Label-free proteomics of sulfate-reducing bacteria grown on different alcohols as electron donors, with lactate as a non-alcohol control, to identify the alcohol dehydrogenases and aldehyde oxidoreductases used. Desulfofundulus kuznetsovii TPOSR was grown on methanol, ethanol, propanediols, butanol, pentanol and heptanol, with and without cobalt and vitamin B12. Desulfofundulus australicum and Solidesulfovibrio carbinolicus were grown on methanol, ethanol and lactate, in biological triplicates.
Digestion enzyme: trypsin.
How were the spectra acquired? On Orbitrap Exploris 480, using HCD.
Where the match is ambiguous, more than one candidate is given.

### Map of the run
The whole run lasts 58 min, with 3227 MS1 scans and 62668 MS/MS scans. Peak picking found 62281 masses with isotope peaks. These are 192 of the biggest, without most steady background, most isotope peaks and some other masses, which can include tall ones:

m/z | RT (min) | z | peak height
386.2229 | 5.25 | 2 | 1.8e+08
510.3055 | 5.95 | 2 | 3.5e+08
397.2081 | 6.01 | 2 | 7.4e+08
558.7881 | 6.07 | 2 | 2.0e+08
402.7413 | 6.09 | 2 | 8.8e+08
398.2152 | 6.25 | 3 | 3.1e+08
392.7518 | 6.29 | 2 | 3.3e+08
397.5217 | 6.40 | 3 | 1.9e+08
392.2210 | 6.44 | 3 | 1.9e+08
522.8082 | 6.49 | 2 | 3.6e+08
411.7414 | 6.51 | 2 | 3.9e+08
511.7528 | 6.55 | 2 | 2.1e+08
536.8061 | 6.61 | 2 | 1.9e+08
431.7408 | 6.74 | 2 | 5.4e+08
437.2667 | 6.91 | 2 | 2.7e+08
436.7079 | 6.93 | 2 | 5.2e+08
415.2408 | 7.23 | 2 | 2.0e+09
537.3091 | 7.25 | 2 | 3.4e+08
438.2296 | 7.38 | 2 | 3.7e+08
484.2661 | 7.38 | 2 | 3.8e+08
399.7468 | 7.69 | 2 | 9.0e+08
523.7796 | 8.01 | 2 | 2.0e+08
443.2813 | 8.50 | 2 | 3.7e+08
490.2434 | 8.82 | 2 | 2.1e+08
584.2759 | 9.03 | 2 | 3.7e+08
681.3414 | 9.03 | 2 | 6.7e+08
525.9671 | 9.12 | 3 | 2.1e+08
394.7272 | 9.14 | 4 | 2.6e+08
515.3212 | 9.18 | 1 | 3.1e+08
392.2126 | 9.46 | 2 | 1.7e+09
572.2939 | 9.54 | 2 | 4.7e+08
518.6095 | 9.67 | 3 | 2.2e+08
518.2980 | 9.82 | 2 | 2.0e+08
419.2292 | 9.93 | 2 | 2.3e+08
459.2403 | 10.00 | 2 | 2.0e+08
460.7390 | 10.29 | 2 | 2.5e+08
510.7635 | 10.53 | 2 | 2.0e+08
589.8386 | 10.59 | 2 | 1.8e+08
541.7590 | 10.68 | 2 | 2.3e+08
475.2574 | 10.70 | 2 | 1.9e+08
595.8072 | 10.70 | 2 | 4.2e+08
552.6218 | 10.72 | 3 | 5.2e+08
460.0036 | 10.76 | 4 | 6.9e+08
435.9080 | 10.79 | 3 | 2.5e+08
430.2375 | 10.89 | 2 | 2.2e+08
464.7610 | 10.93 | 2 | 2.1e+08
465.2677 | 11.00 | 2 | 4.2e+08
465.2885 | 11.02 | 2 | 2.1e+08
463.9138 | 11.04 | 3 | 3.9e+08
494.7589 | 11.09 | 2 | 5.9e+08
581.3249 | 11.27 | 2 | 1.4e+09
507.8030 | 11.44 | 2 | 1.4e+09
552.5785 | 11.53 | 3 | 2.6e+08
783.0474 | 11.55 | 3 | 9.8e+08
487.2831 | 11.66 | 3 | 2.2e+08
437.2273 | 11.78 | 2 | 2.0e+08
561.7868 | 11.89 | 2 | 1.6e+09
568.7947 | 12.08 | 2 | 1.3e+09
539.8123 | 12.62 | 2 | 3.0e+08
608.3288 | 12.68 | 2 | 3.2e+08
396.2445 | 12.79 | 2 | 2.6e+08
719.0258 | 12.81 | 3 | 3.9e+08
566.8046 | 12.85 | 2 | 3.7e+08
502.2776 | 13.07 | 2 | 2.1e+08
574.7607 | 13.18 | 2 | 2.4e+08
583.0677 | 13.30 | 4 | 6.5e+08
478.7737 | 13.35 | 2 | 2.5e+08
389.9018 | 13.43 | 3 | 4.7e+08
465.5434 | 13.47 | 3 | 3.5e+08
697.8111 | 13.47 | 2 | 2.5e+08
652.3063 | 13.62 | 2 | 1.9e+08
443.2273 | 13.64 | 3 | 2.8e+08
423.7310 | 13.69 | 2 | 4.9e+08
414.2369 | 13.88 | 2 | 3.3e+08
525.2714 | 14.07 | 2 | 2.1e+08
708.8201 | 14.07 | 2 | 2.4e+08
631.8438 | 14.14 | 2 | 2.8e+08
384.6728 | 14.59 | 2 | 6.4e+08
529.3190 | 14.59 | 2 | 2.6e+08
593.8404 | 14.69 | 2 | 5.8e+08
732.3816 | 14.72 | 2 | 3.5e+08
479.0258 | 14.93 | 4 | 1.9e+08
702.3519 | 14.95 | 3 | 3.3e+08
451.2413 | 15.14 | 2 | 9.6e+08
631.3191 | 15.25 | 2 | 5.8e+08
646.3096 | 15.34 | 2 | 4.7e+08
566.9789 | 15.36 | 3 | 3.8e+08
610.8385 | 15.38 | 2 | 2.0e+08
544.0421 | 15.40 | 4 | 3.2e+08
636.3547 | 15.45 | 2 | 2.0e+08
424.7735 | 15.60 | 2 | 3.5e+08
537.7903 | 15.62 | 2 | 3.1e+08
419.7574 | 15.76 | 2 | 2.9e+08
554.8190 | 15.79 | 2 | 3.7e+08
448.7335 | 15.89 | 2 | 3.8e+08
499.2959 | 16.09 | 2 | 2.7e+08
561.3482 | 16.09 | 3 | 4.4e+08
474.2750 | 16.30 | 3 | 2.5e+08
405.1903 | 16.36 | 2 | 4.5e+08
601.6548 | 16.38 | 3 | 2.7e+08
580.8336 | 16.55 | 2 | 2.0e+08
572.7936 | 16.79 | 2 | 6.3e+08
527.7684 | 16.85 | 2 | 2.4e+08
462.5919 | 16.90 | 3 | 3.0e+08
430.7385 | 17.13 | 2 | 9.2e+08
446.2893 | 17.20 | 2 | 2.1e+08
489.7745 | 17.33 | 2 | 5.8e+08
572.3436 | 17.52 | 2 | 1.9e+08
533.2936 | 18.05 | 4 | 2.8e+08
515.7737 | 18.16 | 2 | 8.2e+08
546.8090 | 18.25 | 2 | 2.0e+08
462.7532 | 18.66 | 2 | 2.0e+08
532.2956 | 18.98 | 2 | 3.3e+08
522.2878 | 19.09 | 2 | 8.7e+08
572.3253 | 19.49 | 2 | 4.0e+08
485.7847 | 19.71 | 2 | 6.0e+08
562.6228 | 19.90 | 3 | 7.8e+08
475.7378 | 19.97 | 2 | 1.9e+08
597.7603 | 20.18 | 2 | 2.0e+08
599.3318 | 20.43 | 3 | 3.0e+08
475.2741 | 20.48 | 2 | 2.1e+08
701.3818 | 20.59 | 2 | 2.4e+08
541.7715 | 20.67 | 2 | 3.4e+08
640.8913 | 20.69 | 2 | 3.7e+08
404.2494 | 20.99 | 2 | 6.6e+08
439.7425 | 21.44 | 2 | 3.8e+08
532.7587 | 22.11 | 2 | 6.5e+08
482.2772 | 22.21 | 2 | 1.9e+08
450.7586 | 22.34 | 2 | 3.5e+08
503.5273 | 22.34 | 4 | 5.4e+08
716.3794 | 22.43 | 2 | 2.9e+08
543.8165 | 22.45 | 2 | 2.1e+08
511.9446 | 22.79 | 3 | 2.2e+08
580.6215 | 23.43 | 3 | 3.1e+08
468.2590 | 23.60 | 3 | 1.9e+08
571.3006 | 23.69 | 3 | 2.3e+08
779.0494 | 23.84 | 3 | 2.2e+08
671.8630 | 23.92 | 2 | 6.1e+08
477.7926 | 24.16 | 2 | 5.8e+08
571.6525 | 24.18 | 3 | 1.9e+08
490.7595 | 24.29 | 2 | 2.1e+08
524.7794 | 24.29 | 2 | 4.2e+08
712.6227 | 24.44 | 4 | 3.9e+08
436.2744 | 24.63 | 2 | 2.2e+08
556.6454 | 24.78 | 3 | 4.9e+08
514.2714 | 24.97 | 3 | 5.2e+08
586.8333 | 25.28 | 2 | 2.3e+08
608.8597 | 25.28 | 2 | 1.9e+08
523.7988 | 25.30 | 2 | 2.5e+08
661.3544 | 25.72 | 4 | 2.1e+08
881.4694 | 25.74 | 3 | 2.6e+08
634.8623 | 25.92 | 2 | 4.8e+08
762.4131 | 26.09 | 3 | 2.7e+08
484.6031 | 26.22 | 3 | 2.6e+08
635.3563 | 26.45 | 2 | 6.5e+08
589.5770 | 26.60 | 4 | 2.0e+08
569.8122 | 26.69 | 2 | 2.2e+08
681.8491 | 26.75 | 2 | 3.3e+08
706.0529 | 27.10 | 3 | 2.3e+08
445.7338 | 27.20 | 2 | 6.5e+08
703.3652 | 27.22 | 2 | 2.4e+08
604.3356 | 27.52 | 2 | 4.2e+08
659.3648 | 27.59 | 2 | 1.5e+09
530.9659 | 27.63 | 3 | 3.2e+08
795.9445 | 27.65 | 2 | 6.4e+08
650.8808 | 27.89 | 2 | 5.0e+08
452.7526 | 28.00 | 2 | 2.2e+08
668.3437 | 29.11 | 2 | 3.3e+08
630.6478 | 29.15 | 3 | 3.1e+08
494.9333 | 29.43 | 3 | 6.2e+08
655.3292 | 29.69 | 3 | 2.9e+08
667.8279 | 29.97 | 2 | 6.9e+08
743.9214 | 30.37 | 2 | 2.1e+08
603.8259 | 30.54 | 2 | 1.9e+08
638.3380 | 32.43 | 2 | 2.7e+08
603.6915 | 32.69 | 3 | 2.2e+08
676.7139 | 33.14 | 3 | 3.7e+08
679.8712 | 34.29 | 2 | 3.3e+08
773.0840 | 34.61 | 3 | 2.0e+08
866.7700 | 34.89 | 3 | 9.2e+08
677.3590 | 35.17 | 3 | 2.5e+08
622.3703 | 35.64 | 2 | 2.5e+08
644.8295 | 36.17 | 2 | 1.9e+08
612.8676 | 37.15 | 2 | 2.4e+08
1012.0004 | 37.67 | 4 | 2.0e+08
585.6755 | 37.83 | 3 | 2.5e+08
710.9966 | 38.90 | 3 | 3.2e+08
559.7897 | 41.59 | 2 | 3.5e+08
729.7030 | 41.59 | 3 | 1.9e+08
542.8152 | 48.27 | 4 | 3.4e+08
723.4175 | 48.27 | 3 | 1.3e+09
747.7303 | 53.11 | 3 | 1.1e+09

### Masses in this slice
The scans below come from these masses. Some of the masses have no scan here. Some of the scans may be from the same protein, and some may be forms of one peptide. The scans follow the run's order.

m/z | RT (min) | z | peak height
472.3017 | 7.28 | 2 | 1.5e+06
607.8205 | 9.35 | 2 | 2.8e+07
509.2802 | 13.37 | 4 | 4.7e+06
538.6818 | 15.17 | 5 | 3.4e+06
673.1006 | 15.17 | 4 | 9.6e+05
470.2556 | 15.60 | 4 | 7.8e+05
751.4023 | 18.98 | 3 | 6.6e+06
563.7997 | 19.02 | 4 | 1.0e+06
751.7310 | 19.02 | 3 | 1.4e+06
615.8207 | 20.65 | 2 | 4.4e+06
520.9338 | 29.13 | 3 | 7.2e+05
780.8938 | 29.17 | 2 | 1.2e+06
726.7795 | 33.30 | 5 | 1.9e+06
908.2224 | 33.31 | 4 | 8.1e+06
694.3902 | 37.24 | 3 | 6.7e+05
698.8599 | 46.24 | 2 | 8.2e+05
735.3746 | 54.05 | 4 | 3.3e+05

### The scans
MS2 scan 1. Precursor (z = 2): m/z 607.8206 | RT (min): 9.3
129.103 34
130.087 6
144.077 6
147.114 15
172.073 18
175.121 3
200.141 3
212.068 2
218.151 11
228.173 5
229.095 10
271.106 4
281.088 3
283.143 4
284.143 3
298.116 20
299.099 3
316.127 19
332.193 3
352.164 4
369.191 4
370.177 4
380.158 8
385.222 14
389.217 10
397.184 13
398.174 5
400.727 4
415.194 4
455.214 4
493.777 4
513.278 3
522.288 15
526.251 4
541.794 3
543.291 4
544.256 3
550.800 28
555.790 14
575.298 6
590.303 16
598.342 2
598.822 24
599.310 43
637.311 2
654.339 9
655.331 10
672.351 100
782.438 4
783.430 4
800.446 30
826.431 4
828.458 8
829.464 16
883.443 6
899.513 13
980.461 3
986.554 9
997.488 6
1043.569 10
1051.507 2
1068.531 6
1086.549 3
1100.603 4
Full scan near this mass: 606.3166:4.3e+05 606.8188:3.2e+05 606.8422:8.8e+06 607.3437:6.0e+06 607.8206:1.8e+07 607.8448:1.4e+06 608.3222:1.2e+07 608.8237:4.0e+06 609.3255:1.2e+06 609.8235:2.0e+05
Rank 1: NGGSVKPWGNAK
How sure: high
Protein: Acetyl-coenzyme A carboxylase carboxyl transferase subunits beta/alpha (C3Y92_14705, A0A4P6HMF1, Solidesulfovibrio carbinolicus)
Peak assignments:
  129.103 y(1)-H2O
  130.087 y(1)-NH3
  144.077 a(2)
  147.114 y(1)
  172.073 b(2)
  200.141 y(2)-H2O
  212.068 b(3)-NH3
  218.151 y(2)
  228.173 VK internal
  229.095 b(3)
  284.143 PW internal
  298.116 b(4)-H2O
  299.099 b(4)-NH3
  316.127 b(4)
  332.193 y(3)
  389.217 y(4)
  397.184 b(5)-H2O
  398.174 b(5)-NH3
  400.727 y(7) 2+
  415.194 b(5)
  493.777 y(9) 2+
  513.278 y(10)-H2O 2+
  522.288 y(10) 2+
  526.251 b(11)-NH3 2+
  541.794 y(11)-H2O 2+
  543.291 b(6)
  550.800 y(11) 2+
  575.298 y(5)
  598.822 precursor-H2O 2+
  599.310 precursor-NH3 2+
  672.351 y(6)
  800.446 y(7)
  826.431 b(8)
  883.443 b(9)
  899.513 y(8)
  980.461 b(10)-NH3
  986.554 y(9)
  997.488 b(10)
  1043.569 y(10)
  1051.507 b(11)-NH3
  1068.531 b(11)

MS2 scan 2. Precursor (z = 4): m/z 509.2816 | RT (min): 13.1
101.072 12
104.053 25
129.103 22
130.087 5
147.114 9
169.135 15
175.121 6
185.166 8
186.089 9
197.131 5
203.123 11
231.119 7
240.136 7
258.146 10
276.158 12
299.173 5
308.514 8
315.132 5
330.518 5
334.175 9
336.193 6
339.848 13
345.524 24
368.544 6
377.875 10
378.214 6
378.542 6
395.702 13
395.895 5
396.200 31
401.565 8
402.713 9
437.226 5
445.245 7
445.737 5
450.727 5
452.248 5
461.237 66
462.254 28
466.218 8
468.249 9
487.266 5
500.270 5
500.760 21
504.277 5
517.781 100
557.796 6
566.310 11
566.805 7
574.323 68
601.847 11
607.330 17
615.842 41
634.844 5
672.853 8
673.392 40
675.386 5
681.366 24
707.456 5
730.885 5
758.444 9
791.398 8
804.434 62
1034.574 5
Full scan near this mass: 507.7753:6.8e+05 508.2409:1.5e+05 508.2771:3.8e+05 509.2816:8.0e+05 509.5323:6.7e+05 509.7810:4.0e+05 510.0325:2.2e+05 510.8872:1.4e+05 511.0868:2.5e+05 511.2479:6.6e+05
Rank 1: RHGDKVVNQPVMVIGQEK
How sure: high
Protein: Acetyl-coenzyme A carboxylase carboxyl transferase subunits beta/alpha (C3Y92_14705, A0A4P6HMF1, Solidesulfovibrio carbinolicus)
Peak assignments:
  101.072 immonium Q
  104.053 immonium M
  129.103 y(1)-H2O
  130.087 y(1)-NH3
  147.114 y(1)
  169.135 PV-CO internal
  186.089 GQ internal
  197.131 PV internal
  231.119 y(4) 2+
  258.146 y(2)-H2O
  276.158 y(2)
  299.173 IGQ internal
  315.132 GQE internal
  345.524 b(9) 3+
  377.875 b(10) 3+
  402.713 y(7) 2+
  445.245 b(8)-NH3 2+
  452.248 y(8) 2+
  461.237 y(4)
  466.218 b(4)
  517.781 b(9) 2+
  557.796 b(10)-NH3 2+
  566.310 b(10) 2+
  574.323 y(5)
  607.330 b(11)-NH3 2+
  615.842 b(11) 2+
  672.853 b(12)-NH3 2+
  673.392 y(6)
  681.366 b(12) 2+
  730.885 b(13) 2+
  804.434 y(7)

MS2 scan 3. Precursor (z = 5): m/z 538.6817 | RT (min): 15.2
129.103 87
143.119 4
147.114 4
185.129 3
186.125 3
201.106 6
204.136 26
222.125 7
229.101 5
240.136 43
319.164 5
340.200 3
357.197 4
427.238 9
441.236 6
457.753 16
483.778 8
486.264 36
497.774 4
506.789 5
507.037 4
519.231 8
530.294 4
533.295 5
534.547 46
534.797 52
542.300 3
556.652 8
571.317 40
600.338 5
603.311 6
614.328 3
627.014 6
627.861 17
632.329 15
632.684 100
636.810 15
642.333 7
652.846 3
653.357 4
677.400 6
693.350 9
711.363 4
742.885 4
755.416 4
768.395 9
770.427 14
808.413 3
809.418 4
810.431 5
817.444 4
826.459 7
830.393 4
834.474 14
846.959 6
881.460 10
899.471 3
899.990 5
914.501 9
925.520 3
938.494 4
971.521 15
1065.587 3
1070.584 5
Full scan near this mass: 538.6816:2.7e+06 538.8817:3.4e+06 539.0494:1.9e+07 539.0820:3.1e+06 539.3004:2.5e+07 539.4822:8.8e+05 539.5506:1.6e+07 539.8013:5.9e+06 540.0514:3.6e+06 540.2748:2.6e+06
Rank 1: HGDKVVNQPVMVIGQEKGHGQEFR
How sure: low
Protein: Acetyl-coenzyme A carboxylase carboxyl transferase subunits beta/alpha (C3Y92_14705, A0A4P6HMF1, Solidesulfovibrio carbinolicus), if the peptide is right
Peak assignments:
  603.311 b(11) 2+
  636.810 y(11) 2+
  652.846 b(12) 2+
  693.350 y(12) 2+
  742.885 y(13) 2+
  808.413 y(14) 2+
  830.393 y(7)
Likely co-fragmented peptide: EKPMKGEVIAVGPGKLAEDGK (4+, m/z 539.05): y(1) 147.114, y(2) 204.136, y(3) 319.164, y(6) 632.329, y(8) 817.444, b(8) 899.471, y(9) 914.501, y(10) 971.521, y(11) 1070.584

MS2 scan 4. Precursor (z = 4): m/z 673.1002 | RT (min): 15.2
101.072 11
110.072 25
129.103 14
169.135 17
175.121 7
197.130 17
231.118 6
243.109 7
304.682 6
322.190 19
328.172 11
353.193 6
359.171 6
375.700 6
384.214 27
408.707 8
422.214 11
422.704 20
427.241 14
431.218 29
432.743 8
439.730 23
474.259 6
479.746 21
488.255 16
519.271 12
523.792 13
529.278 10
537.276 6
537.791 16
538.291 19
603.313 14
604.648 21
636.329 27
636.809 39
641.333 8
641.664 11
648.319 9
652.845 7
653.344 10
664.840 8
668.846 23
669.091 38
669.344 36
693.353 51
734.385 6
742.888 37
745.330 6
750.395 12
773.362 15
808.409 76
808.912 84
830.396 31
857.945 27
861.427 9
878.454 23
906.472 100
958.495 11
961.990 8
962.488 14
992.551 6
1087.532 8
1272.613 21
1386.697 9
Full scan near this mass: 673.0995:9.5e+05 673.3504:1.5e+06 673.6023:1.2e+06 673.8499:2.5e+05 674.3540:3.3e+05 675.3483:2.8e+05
Rank 1: HGDKVVNQPVMVIGQEKGHGQEFR
How sure: high
Protein: Acetyl-coenzyme A carboxylase carboxyl transferase subunits beta/alpha (C3Y92_14705, A0A4P6HMF1, Solidesulfovibrio carbinolicus)
Peak assignments:
  101.072 immonium Q
  110.072 immonium H
  169.135 PV-CO internal
  175.121 y(1)
  197.130 PV internal
  231.118 VM internal
  243.109 NQ internal
  322.190 y(2)
  328.172 PVM internal
  375.700 b(7) 2+
  427.241 PVMV internal
  431.218 b(8)-NH3 2+
  439.730 b(8) 2+
  479.746 y(8) 2+
  488.255 b(9) 2+
  519.271 b(5)-H2O
  529.278 b(10)-NH3 2+
  537.276 b(5)
  537.791 b(10) 2+
  538.291 b(10) 2+ 13C
  603.313 b(11) 2+
  604.648 y(16) 3+
  636.809 y(11) 2+
  652.845 b(12) 2+
  653.344 b(12) 2+ 13C
  668.846 precursor-NH3 4+
  669.091 precursor-NH3 4+ 13C
  669.344 precursor-NH3 4+ 13C2
  693.353 y(12) 2+
  742.888 y(13) 2+
  750.395 b(7)
  808.409 y(14) 2+
  808.912 y(14) 2+ 13C
  830.396 y(7)
  857.945 y(15) 2+
  861.427 b(8)-NH3
  878.454 b(8)
  906.472 y(16) 2+
  958.495 y(8)
  961.990 y(17)-NH3 2+
  962.488 y(17)-NH3 2+ 13C
  1087.532 y(9)
  1272.613 y(11)

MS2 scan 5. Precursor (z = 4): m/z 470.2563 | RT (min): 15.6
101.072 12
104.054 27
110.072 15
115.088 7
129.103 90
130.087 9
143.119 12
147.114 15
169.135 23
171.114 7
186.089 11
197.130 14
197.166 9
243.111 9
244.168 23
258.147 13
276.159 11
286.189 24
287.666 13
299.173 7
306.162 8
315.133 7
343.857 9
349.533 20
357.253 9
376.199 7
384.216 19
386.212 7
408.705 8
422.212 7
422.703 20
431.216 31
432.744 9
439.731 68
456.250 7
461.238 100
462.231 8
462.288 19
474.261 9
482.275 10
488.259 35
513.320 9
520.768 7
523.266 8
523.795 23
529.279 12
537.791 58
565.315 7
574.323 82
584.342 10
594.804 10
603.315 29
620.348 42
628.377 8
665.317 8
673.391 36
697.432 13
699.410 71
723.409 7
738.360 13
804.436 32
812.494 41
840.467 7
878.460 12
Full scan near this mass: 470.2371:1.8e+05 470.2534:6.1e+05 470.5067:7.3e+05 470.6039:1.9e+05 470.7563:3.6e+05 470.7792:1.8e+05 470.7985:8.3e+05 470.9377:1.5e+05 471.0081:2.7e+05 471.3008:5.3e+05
Against scan 2, the neutral mass is about 156.10 Da lighter. The peaks in common include scan 2's y(1), y(2), y(4), y(5), y(6) and y(7). Shifted by that mass, divided by the ion's charge: scan 2's b(9) 2+ to 439.731 (b(8) 2+ here), b(10) 2+ to 488.259 (b(9) 2+ here), b(11) 2+ to 537.791 (b(10) 2+ here), b(12) 2+ to 603.315 (b(11) 2+ here).
Rank 1: HGDKVVNQPVMVIGQEK
How sure: high
Protein: Acetyl-coenzyme A carboxylase carboxyl transferase subunits beta/alpha (C3Y92_14705, A0A4P6HMF1, Solidesulfovibrio carbinolicus)
Peak assignments:
  101.072 immonium Q
  104.054 immonium M
  110.072 immonium H
  129.103 y(1)-H2O
  130.087 y(1)-NH3
  143.119 IG-CO internal
  147.114 y(1)
  169.135 PV-CO internal
  171.114 IG internal
  186.089 GQ internal
  197.130 PV internal
  243.111 NQ internal
  258.147 y(2)-H2O
  276.159 y(2)
  287.666 y(5) 2+
  299.173 IGQ internal
  315.133 GQE internal
  386.212 y(3)-H2O
  431.216 b(8)-NH3 2+
  439.731 b(8) 2+
  461.238 y(4)
  488.259 b(9) 2+
  529.279 b(10)-NH3 2+
  537.791 b(10) 2+
  574.323 y(5)
  594.804 b(11)-NH3 2+
  603.315 b(11) 2+
  673.391 y(6)
  804.436 y(7)
  878.460 b(8)

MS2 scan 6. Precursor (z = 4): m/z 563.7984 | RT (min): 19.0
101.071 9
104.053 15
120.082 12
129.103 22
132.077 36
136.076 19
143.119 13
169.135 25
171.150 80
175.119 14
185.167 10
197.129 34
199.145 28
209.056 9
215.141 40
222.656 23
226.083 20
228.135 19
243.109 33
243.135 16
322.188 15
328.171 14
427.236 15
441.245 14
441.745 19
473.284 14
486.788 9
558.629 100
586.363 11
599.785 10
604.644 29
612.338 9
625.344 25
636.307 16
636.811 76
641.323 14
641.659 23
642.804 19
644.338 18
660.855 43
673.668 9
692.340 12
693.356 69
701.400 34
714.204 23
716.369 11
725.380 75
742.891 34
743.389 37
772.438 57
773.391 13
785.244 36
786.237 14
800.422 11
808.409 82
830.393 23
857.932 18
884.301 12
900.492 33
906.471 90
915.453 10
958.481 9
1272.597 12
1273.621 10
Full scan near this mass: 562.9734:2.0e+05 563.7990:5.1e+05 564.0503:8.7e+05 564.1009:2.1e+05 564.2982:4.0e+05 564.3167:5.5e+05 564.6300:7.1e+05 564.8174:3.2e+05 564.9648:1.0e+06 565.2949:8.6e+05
Compared with scan 4, this peptide measures about 437.21 Da lighter. The peaks in common include that scan's y(11), y(11) 2+, y(12) 2+, y(13) 2+, y(14) 2+, y(15) 2+, y(16) 2+ and y(16) 3+. Shifted by that mass: that scan's b(8) to 441.245 (b(4) here).
Rank 1: VVNQPVMVIGQEKGHGQEFR
How sure: high
Protein: Acetyl-coenzyme A carboxylase carboxyl transferase subunits beta/alpha (C3Y92_14705, A0A4P6HMF1, Solidesulfovibrio carbinolicus)
Peak assignments:
  101.071 immonium Q
  104.053 immonium M
  120.082 immonium F
  169.135 PV-CO internal
  171.150 a(2)
  175.119 y(1)
  197.129 PV internal
  199.145 b(2)
  243.109 NQ internal
  322.188 y(2)
  328.171 PVM internal
  427.236 PVMV internal
  441.245 b(4)
  558.629 b(16) 3+
  599.785 y(10)-NH3 2+
  604.644 y(16) 3+
  636.307 y(5)
  636.811 y(11) 2+
  644.338 b(18) 3+
  693.356 y(12) 2+
  742.891 y(13) 2+
  743.389 y(13) 2+ 13C
  800.422 b(15)-NH3 2+
  808.409 y(14) 2+
  830.393 y(7)
  857.932 y(15) 2+
  906.471 y(16) 2+
  958.481 y(8)
  1272.597 y(11)

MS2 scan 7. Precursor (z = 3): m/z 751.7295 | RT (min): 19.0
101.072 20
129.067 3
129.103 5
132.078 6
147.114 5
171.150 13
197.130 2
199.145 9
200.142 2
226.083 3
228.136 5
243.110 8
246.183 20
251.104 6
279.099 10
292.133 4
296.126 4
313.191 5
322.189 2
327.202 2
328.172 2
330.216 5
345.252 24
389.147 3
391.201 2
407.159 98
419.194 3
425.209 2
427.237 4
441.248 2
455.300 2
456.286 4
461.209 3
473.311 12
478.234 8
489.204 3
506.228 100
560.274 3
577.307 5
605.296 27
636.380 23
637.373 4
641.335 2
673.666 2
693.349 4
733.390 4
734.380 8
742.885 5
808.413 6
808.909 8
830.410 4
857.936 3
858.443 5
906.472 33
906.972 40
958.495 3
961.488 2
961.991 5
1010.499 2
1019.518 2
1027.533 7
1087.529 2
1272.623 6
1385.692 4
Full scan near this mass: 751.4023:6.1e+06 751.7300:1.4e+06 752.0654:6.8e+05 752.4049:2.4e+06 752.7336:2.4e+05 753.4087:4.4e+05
Rank 1: VVNQPVMVIGQEKGHGQEFR as its M+1 isotope
How sure: high
Protein: Acetyl-coenzyme A carboxylase carboxyl transferase subunits beta/alpha (C3Y92_14705, A0A4P6HMF1, Solidesulfovibrio carbinolicus)
Peak assignments:
  101.072 immonium Q
  171.150 a(2)
  199.145 b(2)
  313.191 b(3)
  322.189 y(2)
  441.248 b(4)
  637.373 b(6)
  693.349 y(12) 2+
  734.380 y(13)-NH3 2+
  742.885 y(13) 2+
  808.413 y(14) 2+
  808.909 y(14) 2+ 13C
  830.410 y(7)
  857.936 y(15) 2+
  858.443 y(15) 2+ 13C
  906.472 y(16) 2+
  906.972 y(16) 2+ 13C
  958.495 y(8)
  961.488 y(17)-H2O 2+
  961.991 y(17)-NH3 2+
  1027.533 y(18) 2+
  1087.529 y(9)
  1272.623 y(11)
  1385.692 y(12)

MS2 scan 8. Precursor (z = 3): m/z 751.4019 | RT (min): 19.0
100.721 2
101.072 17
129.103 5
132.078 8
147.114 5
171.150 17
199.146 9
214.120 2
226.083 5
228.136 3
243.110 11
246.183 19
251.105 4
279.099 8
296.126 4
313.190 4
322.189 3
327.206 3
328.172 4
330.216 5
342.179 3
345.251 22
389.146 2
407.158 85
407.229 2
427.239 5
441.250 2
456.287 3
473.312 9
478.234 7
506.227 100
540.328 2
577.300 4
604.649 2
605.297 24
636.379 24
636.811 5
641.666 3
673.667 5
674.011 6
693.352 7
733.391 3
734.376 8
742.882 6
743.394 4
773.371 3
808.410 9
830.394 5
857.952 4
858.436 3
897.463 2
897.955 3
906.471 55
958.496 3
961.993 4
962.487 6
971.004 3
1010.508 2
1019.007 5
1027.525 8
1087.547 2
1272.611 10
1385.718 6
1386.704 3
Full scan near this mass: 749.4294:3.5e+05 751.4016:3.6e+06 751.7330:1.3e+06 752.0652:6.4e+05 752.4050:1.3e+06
Same neutral mass as scan 6, in a different charge state and at about the same time. Shared peaks include scan 6's y(8), y(11), y(11) 2+, y(12) 2+, y(13) 2+, y(14) 2+, y(15) 2+ and y(16) 2+.
Rank 1: VVNQPVMVIGQEKGHGQEFR
How sure: fairly high
Protein: Acetyl-coenzyme A carboxylase carboxyl transferase subunits beta/alpha (C3Y92_14705, A0A4P6HMF1, Solidesulfovibrio carbinolicus)
Peak assignments:
  101.072 immonium Q
  171.150 a(2)
  199.146 b(2)
  313.190 b(3)
  322.189 y(2)
  328.172 PVM internal
  342.179 VNQ internal
  427.239 PVMV internal
  441.250 b(4)
  540.328 PVMVI internal
  636.811 y(11) 2+
  693.352 y(12) 2+
  734.376 y(13)-NH3 2+
  742.882 y(13) 2+
  773.371 y(6)
  808.410 y(14) 2+
  830.394 y(7)
  857.952 y(15) 2+
  897.463 y(16)-H2O 2+
  897.955 y(16)-NH3 2+
  906.471 y(16) 2+
  958.496 y(8)
  961.993 y(17)-NH3 2+
  962.487 y(17)-NH3 2+ 13C
  1019.007 y(18)-NH3 2+
  1027.525 y(18) 2+
  1087.547 y(9)
  1272.611 y(11)
  1385.718 y(12)

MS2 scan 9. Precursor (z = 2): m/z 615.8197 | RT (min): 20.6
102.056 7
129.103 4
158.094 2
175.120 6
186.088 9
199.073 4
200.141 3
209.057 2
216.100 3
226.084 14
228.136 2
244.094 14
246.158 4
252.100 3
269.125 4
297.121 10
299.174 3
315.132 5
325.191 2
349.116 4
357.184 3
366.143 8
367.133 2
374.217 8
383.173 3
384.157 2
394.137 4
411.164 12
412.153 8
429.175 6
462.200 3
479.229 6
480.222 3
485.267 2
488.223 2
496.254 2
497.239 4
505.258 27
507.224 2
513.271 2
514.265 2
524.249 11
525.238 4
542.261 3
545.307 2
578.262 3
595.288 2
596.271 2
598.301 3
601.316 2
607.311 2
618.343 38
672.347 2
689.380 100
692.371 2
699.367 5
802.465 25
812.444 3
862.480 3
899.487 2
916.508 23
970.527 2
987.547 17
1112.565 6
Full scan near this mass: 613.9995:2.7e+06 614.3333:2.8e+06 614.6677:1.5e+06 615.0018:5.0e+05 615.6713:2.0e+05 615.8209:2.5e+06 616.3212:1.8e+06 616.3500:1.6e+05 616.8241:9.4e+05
Rank 1: ENANIALMQAR
How sure: high
Protein: Acetyl-coenzyme A carboxylase carboxyl transferase subunits beta/alpha (C3Y92_14705, A0A4P6HMF1, Solidesulfovibrio carbinolicus)
Peak assignments:
  102.056 a(1)
  158.094 y(1)-NH3
  175.120 y(1)
  186.088 NA internal
  200.141 NI-CO internal
  216.100 a(2)
  226.084 b(2)-H2O
  228.136 NI internal
  244.094 b(2)
  246.158 y(2)
  297.121 b(3)-H2O
  299.174 ANI internal
  315.132 b(3)
  374.217 y(3)
  411.164 b(4)-H2O
  412.153 b(4)-NH3
  429.175 b(4)
  505.258 y(4)
  514.265 a(5)
  524.249 b(5)-H2O
  525.238 b(5)-NH3
  542.261 b(5)
  595.288 b(6)-H2O
  596.271 b(6)-NH3
  601.316 y(5)-NH3
  607.311 precursor-NH3 2+
  618.343 y(5)
  672.347 y(6)-NH3
  689.380 y(6)
  802.465 y(7)
  899.487 y(8)-NH3
  916.508 y(8)
  970.527 y(9)-NH3
  987.547 y(9)

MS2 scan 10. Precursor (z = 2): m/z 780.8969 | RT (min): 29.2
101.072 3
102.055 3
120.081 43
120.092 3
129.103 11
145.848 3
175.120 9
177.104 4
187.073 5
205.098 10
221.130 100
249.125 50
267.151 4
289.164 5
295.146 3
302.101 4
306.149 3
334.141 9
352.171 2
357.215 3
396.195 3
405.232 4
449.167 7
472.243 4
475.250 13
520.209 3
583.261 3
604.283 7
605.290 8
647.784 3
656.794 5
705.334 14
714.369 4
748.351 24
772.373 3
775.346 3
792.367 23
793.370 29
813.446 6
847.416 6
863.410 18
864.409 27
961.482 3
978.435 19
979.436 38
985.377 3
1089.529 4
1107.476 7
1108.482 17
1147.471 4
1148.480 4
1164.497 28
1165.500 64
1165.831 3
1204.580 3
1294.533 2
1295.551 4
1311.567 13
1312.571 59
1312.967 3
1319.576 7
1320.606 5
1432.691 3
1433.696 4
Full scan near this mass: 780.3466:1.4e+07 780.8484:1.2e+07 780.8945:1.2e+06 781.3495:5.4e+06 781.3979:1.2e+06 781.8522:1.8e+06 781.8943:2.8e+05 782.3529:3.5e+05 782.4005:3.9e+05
Rank 1: KLDDELVPMDMVR
How sure: fairly high
Protein: Acetyl-coenzyme A carboxylase carboxyl transferase subunits beta/alpha (C3Y92_14705, A0A4P6HMF1, Solidesulfovibrio carbinolicus)
Peak assignments:
  102.055 immonium E
  175.120 y(1)
  357.215 b(3)
  405.232 y(3)
  472.243 b(4)
  714.369 b(6)
  748.351 y(6)
  772.373 precursor-NH3 2+
  813.446 b(7)
  847.416 y(7)
  1089.529 y(9)
  1204.580 y(10)
  1432.691 y(12)
  1433.696 y(12) 13C
Likely co-fragmented peptide: TFFGEDASTEWNR (2+, m/z 780.35): b(2) 249.125, y(2) 289.164, b(3) 396.195, y(4) 604.283, y(5) 705.334, y(6) 792.367, y(7) 863.410, y(8) 978.435, y(9) 1107.476, y(10) 1164.497, y(11) 1311.567

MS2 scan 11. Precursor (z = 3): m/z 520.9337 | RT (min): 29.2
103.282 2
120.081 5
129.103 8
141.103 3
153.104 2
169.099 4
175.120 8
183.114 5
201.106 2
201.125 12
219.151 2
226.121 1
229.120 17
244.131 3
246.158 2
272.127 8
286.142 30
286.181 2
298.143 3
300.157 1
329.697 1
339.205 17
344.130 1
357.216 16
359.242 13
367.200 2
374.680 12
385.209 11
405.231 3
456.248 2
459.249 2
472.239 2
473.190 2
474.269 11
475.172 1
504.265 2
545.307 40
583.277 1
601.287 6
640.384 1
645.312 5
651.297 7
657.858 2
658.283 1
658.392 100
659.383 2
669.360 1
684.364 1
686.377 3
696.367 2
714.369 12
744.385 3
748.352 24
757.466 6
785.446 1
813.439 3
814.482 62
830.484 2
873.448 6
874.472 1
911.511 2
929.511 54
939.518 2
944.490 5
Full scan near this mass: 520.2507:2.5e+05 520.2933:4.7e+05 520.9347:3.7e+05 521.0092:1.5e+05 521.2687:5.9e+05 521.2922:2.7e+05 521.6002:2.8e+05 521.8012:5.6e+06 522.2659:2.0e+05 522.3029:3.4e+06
Same neutral mass as scan 10, at another charge and at about the same time. The peaks in common include that scan's b(3), b(4), b(6), b(7), y(1), y(3) and y(6).
Rank 1: KLDDELVPMDMVR
How sure: high
Protein: Acetyl-coenzyme A carboxylase carboxyl transferase subunits beta/alpha (C3Y92_14705, A0A4P6HMF1, Solidesulfovibrio carbinolicus)
Peak assignments:
  175.120 y(1)
  339.205 b(3)-H2O
  357.216 b(3)
  374.680 y(6) 2+
  405.231 y(3)
  472.239 b(4)
  583.277 b(5)-H2O
  601.287 b(5)
  651.297 y(5)
  686.377 a(6)
  696.367 b(6)-H2O
  714.369 b(6)
  748.352 y(6)
  785.446 a(7)
  813.439 b(7)
Likely co-fragmented peptide: IDGVLADLAR (2+, m/z 521.80): b(2) 229.120, y(2) 246.158, b(3) 286.142, y(3) 359.242, b(4) 385.209, y(4) 474.269, y(5) 545.307, y(6) 658.392, b(7) 684.364, y(7) 757.466, y(8) 814.482, y(9) 929.511

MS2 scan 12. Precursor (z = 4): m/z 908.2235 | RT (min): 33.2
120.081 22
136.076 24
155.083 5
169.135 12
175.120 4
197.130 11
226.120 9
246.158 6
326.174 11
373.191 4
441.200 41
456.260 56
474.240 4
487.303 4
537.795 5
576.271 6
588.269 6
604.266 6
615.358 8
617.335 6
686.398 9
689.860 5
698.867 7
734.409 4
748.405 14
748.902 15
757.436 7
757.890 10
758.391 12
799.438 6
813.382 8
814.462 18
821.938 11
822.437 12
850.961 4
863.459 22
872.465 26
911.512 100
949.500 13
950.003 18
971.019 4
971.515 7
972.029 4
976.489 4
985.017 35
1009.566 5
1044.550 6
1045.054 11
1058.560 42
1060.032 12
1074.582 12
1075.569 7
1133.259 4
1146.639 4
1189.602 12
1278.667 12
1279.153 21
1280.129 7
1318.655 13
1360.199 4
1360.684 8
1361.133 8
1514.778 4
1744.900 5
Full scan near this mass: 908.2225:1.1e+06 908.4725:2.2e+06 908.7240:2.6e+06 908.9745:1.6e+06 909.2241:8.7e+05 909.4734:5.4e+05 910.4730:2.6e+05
Rank 1: VAETERIPIHSYVFTPGAFPVEDYPGAAQQIAR
How sure: high
Protein: Acetyl-coenzyme A carboxylase carboxyl transferase subunits beta/alpha (C3Y92_14705, A0A4P6HMF1, Solidesulfovibrio carbinolicus)
Peak assignments:
  120.081 immonium F
  136.076 immonium Y
  155.083 PG internal
  169.135 PV-CO internal
  175.120 y(1)
  197.130 PV internal
  226.120 PGA internal
  246.158 y(2)
  326.174 PVE internal
  373.191 PGAF internal
  441.200 PVED internal
  456.260 y(9) 2+
  487.303 y(4)
  537.795 y(10) 2+
  604.266 PVEDY internal
  615.358 y(5)
  617.335 b(11) 2+
  686.398 y(6)
  689.860 b(12)-H2O 2+
  698.867 b(12) 2+
  748.405 b(13) 2+
  748.902 b(13) 2+ 13C
  757.436 y(7)
  757.890 y(14) 2+
  758.391 y(14) 2+ 13C
  799.438 b(7)
  814.462 y(8)
  821.938 b(14) 2+
  822.437 b(14) 2+ 13C
  863.459 b(15)-H2O 2+
  872.465 b(15) 2+
  911.512 y(9)
  949.500 b(17) 2+
  950.003 b(17) 2+ 13C
  976.489 b(18)-NH3 2+
  985.017 b(18) 2+
  1009.566 b(9)
  1058.560 b(19) 2+
  1074.582 y(10)
  1146.639 b(10)
  1189.602 y(11)
  1278.667 b(23) 2+
  1318.655 y(12)
  1360.199 b(24) 2+
  1514.778 y(14)

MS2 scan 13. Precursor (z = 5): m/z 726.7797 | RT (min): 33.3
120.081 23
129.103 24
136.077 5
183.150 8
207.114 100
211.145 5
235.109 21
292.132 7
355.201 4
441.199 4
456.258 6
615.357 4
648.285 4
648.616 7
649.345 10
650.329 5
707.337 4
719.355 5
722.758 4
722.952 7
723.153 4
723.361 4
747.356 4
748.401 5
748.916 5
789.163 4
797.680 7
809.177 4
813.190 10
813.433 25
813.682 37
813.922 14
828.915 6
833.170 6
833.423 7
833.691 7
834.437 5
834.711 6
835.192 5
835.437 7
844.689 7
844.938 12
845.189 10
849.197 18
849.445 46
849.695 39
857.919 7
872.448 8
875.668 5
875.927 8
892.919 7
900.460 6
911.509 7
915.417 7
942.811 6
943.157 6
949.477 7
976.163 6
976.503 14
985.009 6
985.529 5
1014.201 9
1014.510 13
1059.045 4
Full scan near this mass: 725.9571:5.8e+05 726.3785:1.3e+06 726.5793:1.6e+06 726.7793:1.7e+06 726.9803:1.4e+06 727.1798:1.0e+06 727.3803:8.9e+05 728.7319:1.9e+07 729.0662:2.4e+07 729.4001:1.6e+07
The same neutral mass as scan 12, in a different charge state and at about the same time. Recurring here: that scan's b(13) 2+, b(15) 2+, b(18) 2+, y(5), y(9) and y(9) 2+.
Rank 1: VAETERIPIHSYVFTPGAFPVEDYPGAAQQIAR
How sure: low
Protein: Acetyl-coenzyme A carboxylase carboxyl transferase subunits beta/alpha (C3Y92_14705, A0A4P6HMF1, Solidesulfovibrio carbinolicus), if the peptide is right
Peak assignments:
  120.081 immonium F
  136.077 immonium Y
  456.258 y(9) 2+
  615.357 y(5)
  723.361 precursor-NH3 5+
  748.401 b(13) 2+
  813.433 b(14)-NH3 2+
  857.919 y(16)-H2O 2+
  872.448 b(15) 2+
  911.509 y(9)
  949.477 b(17) 2+
  976.503 b(18)-NH3 2+
  985.009 b(18) 2+
  1059.045 y(20)-H2O 2+

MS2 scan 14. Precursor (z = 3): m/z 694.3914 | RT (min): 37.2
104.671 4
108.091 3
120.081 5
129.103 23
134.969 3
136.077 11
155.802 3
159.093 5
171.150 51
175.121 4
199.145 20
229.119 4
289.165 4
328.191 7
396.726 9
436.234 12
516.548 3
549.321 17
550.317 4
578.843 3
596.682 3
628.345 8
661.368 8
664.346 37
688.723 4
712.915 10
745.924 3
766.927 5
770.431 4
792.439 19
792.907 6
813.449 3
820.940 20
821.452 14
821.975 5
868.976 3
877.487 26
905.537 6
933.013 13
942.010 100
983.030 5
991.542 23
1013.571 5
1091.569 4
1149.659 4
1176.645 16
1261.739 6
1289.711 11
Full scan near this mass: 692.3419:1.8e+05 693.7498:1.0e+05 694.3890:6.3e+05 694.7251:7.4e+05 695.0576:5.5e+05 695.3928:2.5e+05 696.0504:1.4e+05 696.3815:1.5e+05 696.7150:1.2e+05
Rank 1: VVELTDRLSYIKDIFGGR
How sure: high
Protein: Acetyl-coenzyme A carboxylase carboxyl transferase subunits beta/alpha (C3Y92_14705, A0A4P6HMF1, Solidesulfovibrio carbinolicus)
Peak assignments:
  120.081 immonium F
  136.077 immonium Y
  171.150 a(2)
  175.121 y(1)
  199.145 b(2)
  229.119 VE internal
  289.165 y(3)
  328.191 b(3)
  396.726 y(7) 2+
  436.234 y(4)
  549.321 y(5)
  628.345 y(16) 3+
  661.368 y(17) 3+
  664.346 y(6)
  688.723 precursor-NH3 3+
  712.915 y(12) 2+
  766.927 b(13) 2+
  770.431 y(13) 2+
  792.439 y(7)
  813.449 b(7)
  820.940 y(14) 2+
  868.976 y(15)-NH3 2+
  877.487 y(15) 2+
  905.537 y(8)
  933.013 y(16)-H2O 2+
  942.010 y(16) 2+
  983.030 y(17)-NH3 2+
  991.542 y(17) 2+
  1013.571 b(9)
  1176.645 b(10)
  1289.711 b(11)

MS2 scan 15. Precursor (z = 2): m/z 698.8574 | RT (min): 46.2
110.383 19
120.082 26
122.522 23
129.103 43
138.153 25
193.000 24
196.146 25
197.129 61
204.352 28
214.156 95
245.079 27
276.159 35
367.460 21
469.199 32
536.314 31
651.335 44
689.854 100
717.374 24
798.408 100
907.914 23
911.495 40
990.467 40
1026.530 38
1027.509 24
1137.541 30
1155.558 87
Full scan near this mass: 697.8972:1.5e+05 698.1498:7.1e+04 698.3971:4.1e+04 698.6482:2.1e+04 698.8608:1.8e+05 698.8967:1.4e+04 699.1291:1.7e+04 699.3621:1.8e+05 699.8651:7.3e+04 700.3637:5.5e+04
Rank 1: QIEDLFDFLEK
How sure: high
Protein: Acetyl-coenzyme A carboxylase carboxyl transferase subunits beta/alpha (C3Y92_14705, A0A4P6HMF1, Solidesulfovibrio carbinolicus)
Peak assignments:
  120.082 immonium F
  129.103 y(1)-H2O
  214.156 a(2)
  245.079 ED internal
  276.159 y(2)
  469.199 b(4)-NH3
  536.314 y(4)
  651.335 y(5)
  689.854 precursor-H2O 2+
  798.408 y(6)
  911.495 y(7)
  990.467 b(8)-H2O
  1026.530 y(8)
  1137.541 y(9)-H2O
  1155.558 y(9)

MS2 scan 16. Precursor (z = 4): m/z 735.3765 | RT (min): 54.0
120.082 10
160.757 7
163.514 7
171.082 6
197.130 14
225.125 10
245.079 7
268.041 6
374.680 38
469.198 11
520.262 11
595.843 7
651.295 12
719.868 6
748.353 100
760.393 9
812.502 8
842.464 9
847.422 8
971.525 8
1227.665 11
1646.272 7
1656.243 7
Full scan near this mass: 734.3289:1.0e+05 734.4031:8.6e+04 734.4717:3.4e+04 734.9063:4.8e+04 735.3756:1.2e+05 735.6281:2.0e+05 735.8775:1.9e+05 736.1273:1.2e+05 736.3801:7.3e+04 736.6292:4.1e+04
Compared with scan 11, this peptide measures about 1377.70 Da heavier. Recurring here: scan 11's y(5), y(6) and y(6) 2+.
Rank 1: QIEDLFDFLEKKLDDELVPMDMVR
How sure: low
Protein: Acetyl-coenzyme A carboxylase carboxyl transferase subunits beta/alpha (C3Y92_14705, A0A4P6HMF1, Solidesulfovibrio carbinolicus), if the peptide is right
Peak assignments:
  120.082 immonium F
  197.130 VP internal
  225.125 b(2)-NH3
  245.079 ED internal
  374.680 y(6) 2+
  469.198 b(4)-NH3
  520.262 y(4)
  651.295 y(5)
  748.353 y(6)
  847.422 y(7)

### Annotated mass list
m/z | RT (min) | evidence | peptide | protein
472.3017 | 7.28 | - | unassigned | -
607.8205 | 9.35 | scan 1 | NGGSVKPWGNAK | Acetyl-coenzyme A carboxylase carboxyl transferase subunits beta/alpha (A0A4P6HMF1)
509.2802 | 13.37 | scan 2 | RHGDKVVNQPVMVIGQEK | Acetyl-coenzyme A carboxylase carboxyl transferase subunits beta/alpha (A0A4P6HMF1)
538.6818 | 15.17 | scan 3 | HGDKVVNQPVMVIGQEKGHGQEFR (uncertain) | Acetyl-coenzyme A carboxylase carboxyl transferase subunits beta/alpha (A0A4P6HMF1), if the peptide is right
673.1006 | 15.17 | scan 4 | HGDKVVNQPVMVIGQEKGHGQEFR | Acetyl-coenzyme A carboxylase carboxyl transferase subunits beta/alpha (A0A4P6HMF1)
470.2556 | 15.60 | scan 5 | HGDKVVNQPVMVIGQEK | Acetyl-coenzyme A carboxylase carboxyl transferase subunits beta/alpha (A0A4P6HMF1)
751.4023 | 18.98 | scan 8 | VVNQPVMVIGQEKGHGQEFR | Acetyl-coenzyme A carboxylase carboxyl transferase subunits beta/alpha (A0A4P6HMF1)
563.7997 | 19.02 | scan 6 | VVNQPVMVIGQEKGHGQEFR | Acetyl-coenzyme A carboxylase carboxyl transferase subunits beta/alpha (A0A4P6HMF1)
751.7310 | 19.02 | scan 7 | VVNQPVMVIGQEKGHGQEFR as its M+1 isotope | Acetyl-coenzyme A carboxylase carboxyl transferase subunits beta/alpha (A0A4P6HMF1)
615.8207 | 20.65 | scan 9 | ENANIALMQAR | Acetyl-coenzyme A carboxylase carboxyl transferase subunits beta/alpha (A0A4P6HMF1)
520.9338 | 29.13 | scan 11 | KLDDELVPMDMVR | Acetyl-coenzyme A carboxylase carboxyl transferase subunits beta/alpha (A0A4P6HMF1)
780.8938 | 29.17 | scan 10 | KLDDELVPMDMVR | Acetyl-coenzyme A carboxylase carboxyl transferase subunits beta/alpha (A0A4P6HMF1)
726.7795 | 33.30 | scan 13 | VAETERIPIHSYVFTPGAFPVEDYPGAAQQIAR (uncertain) | Acetyl-coenzyme A carboxylase carboxyl transferase subunits beta/alpha (A0A4P6HMF1), if the peptide is right
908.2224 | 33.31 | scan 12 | VAETERIPIHSYVFTPGAFPVEDYPGAAQQIAR | Acetyl-coenzyme A carboxylase carboxyl transferase subunits beta/alpha (A0A4P6HMF1)
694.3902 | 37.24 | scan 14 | VVELTDRLSYIKDIFGGR | Acetyl-coenzyme A carboxylase carboxyl transferase subunits beta/alpha (A0A4P6HMF1)
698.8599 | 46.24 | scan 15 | QIEDLFDFLEK | Acetyl-coenzyme A carboxylase carboxyl transferase subunits beta/alpha (A0A4P6HMF1)
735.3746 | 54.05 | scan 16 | QIEDLFDFLEKKLDDELVPMDMVR (uncertain) | Acetyl-coenzyme A carboxylase carboxyl transferase subunits beta/alpha (A0A4P6HMF1), if the peptide is right

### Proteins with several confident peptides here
- Scans 1, 2, 4, 5, 6, 7, 8, 9, 10, 11, 12, 14 and 15: 10 peptides of Acetyl-coenzyme A carboxylase carboxyl transferase subunits beta/alpha (C3Y92_14705, A0A4P6HMF1, Solidesulfovibrio carbinolicus). These scans cover residues 7-35, 57-80, 126-162 and 169-201 of its 748 residues. Scans 3, 13 and 16 may belong here too.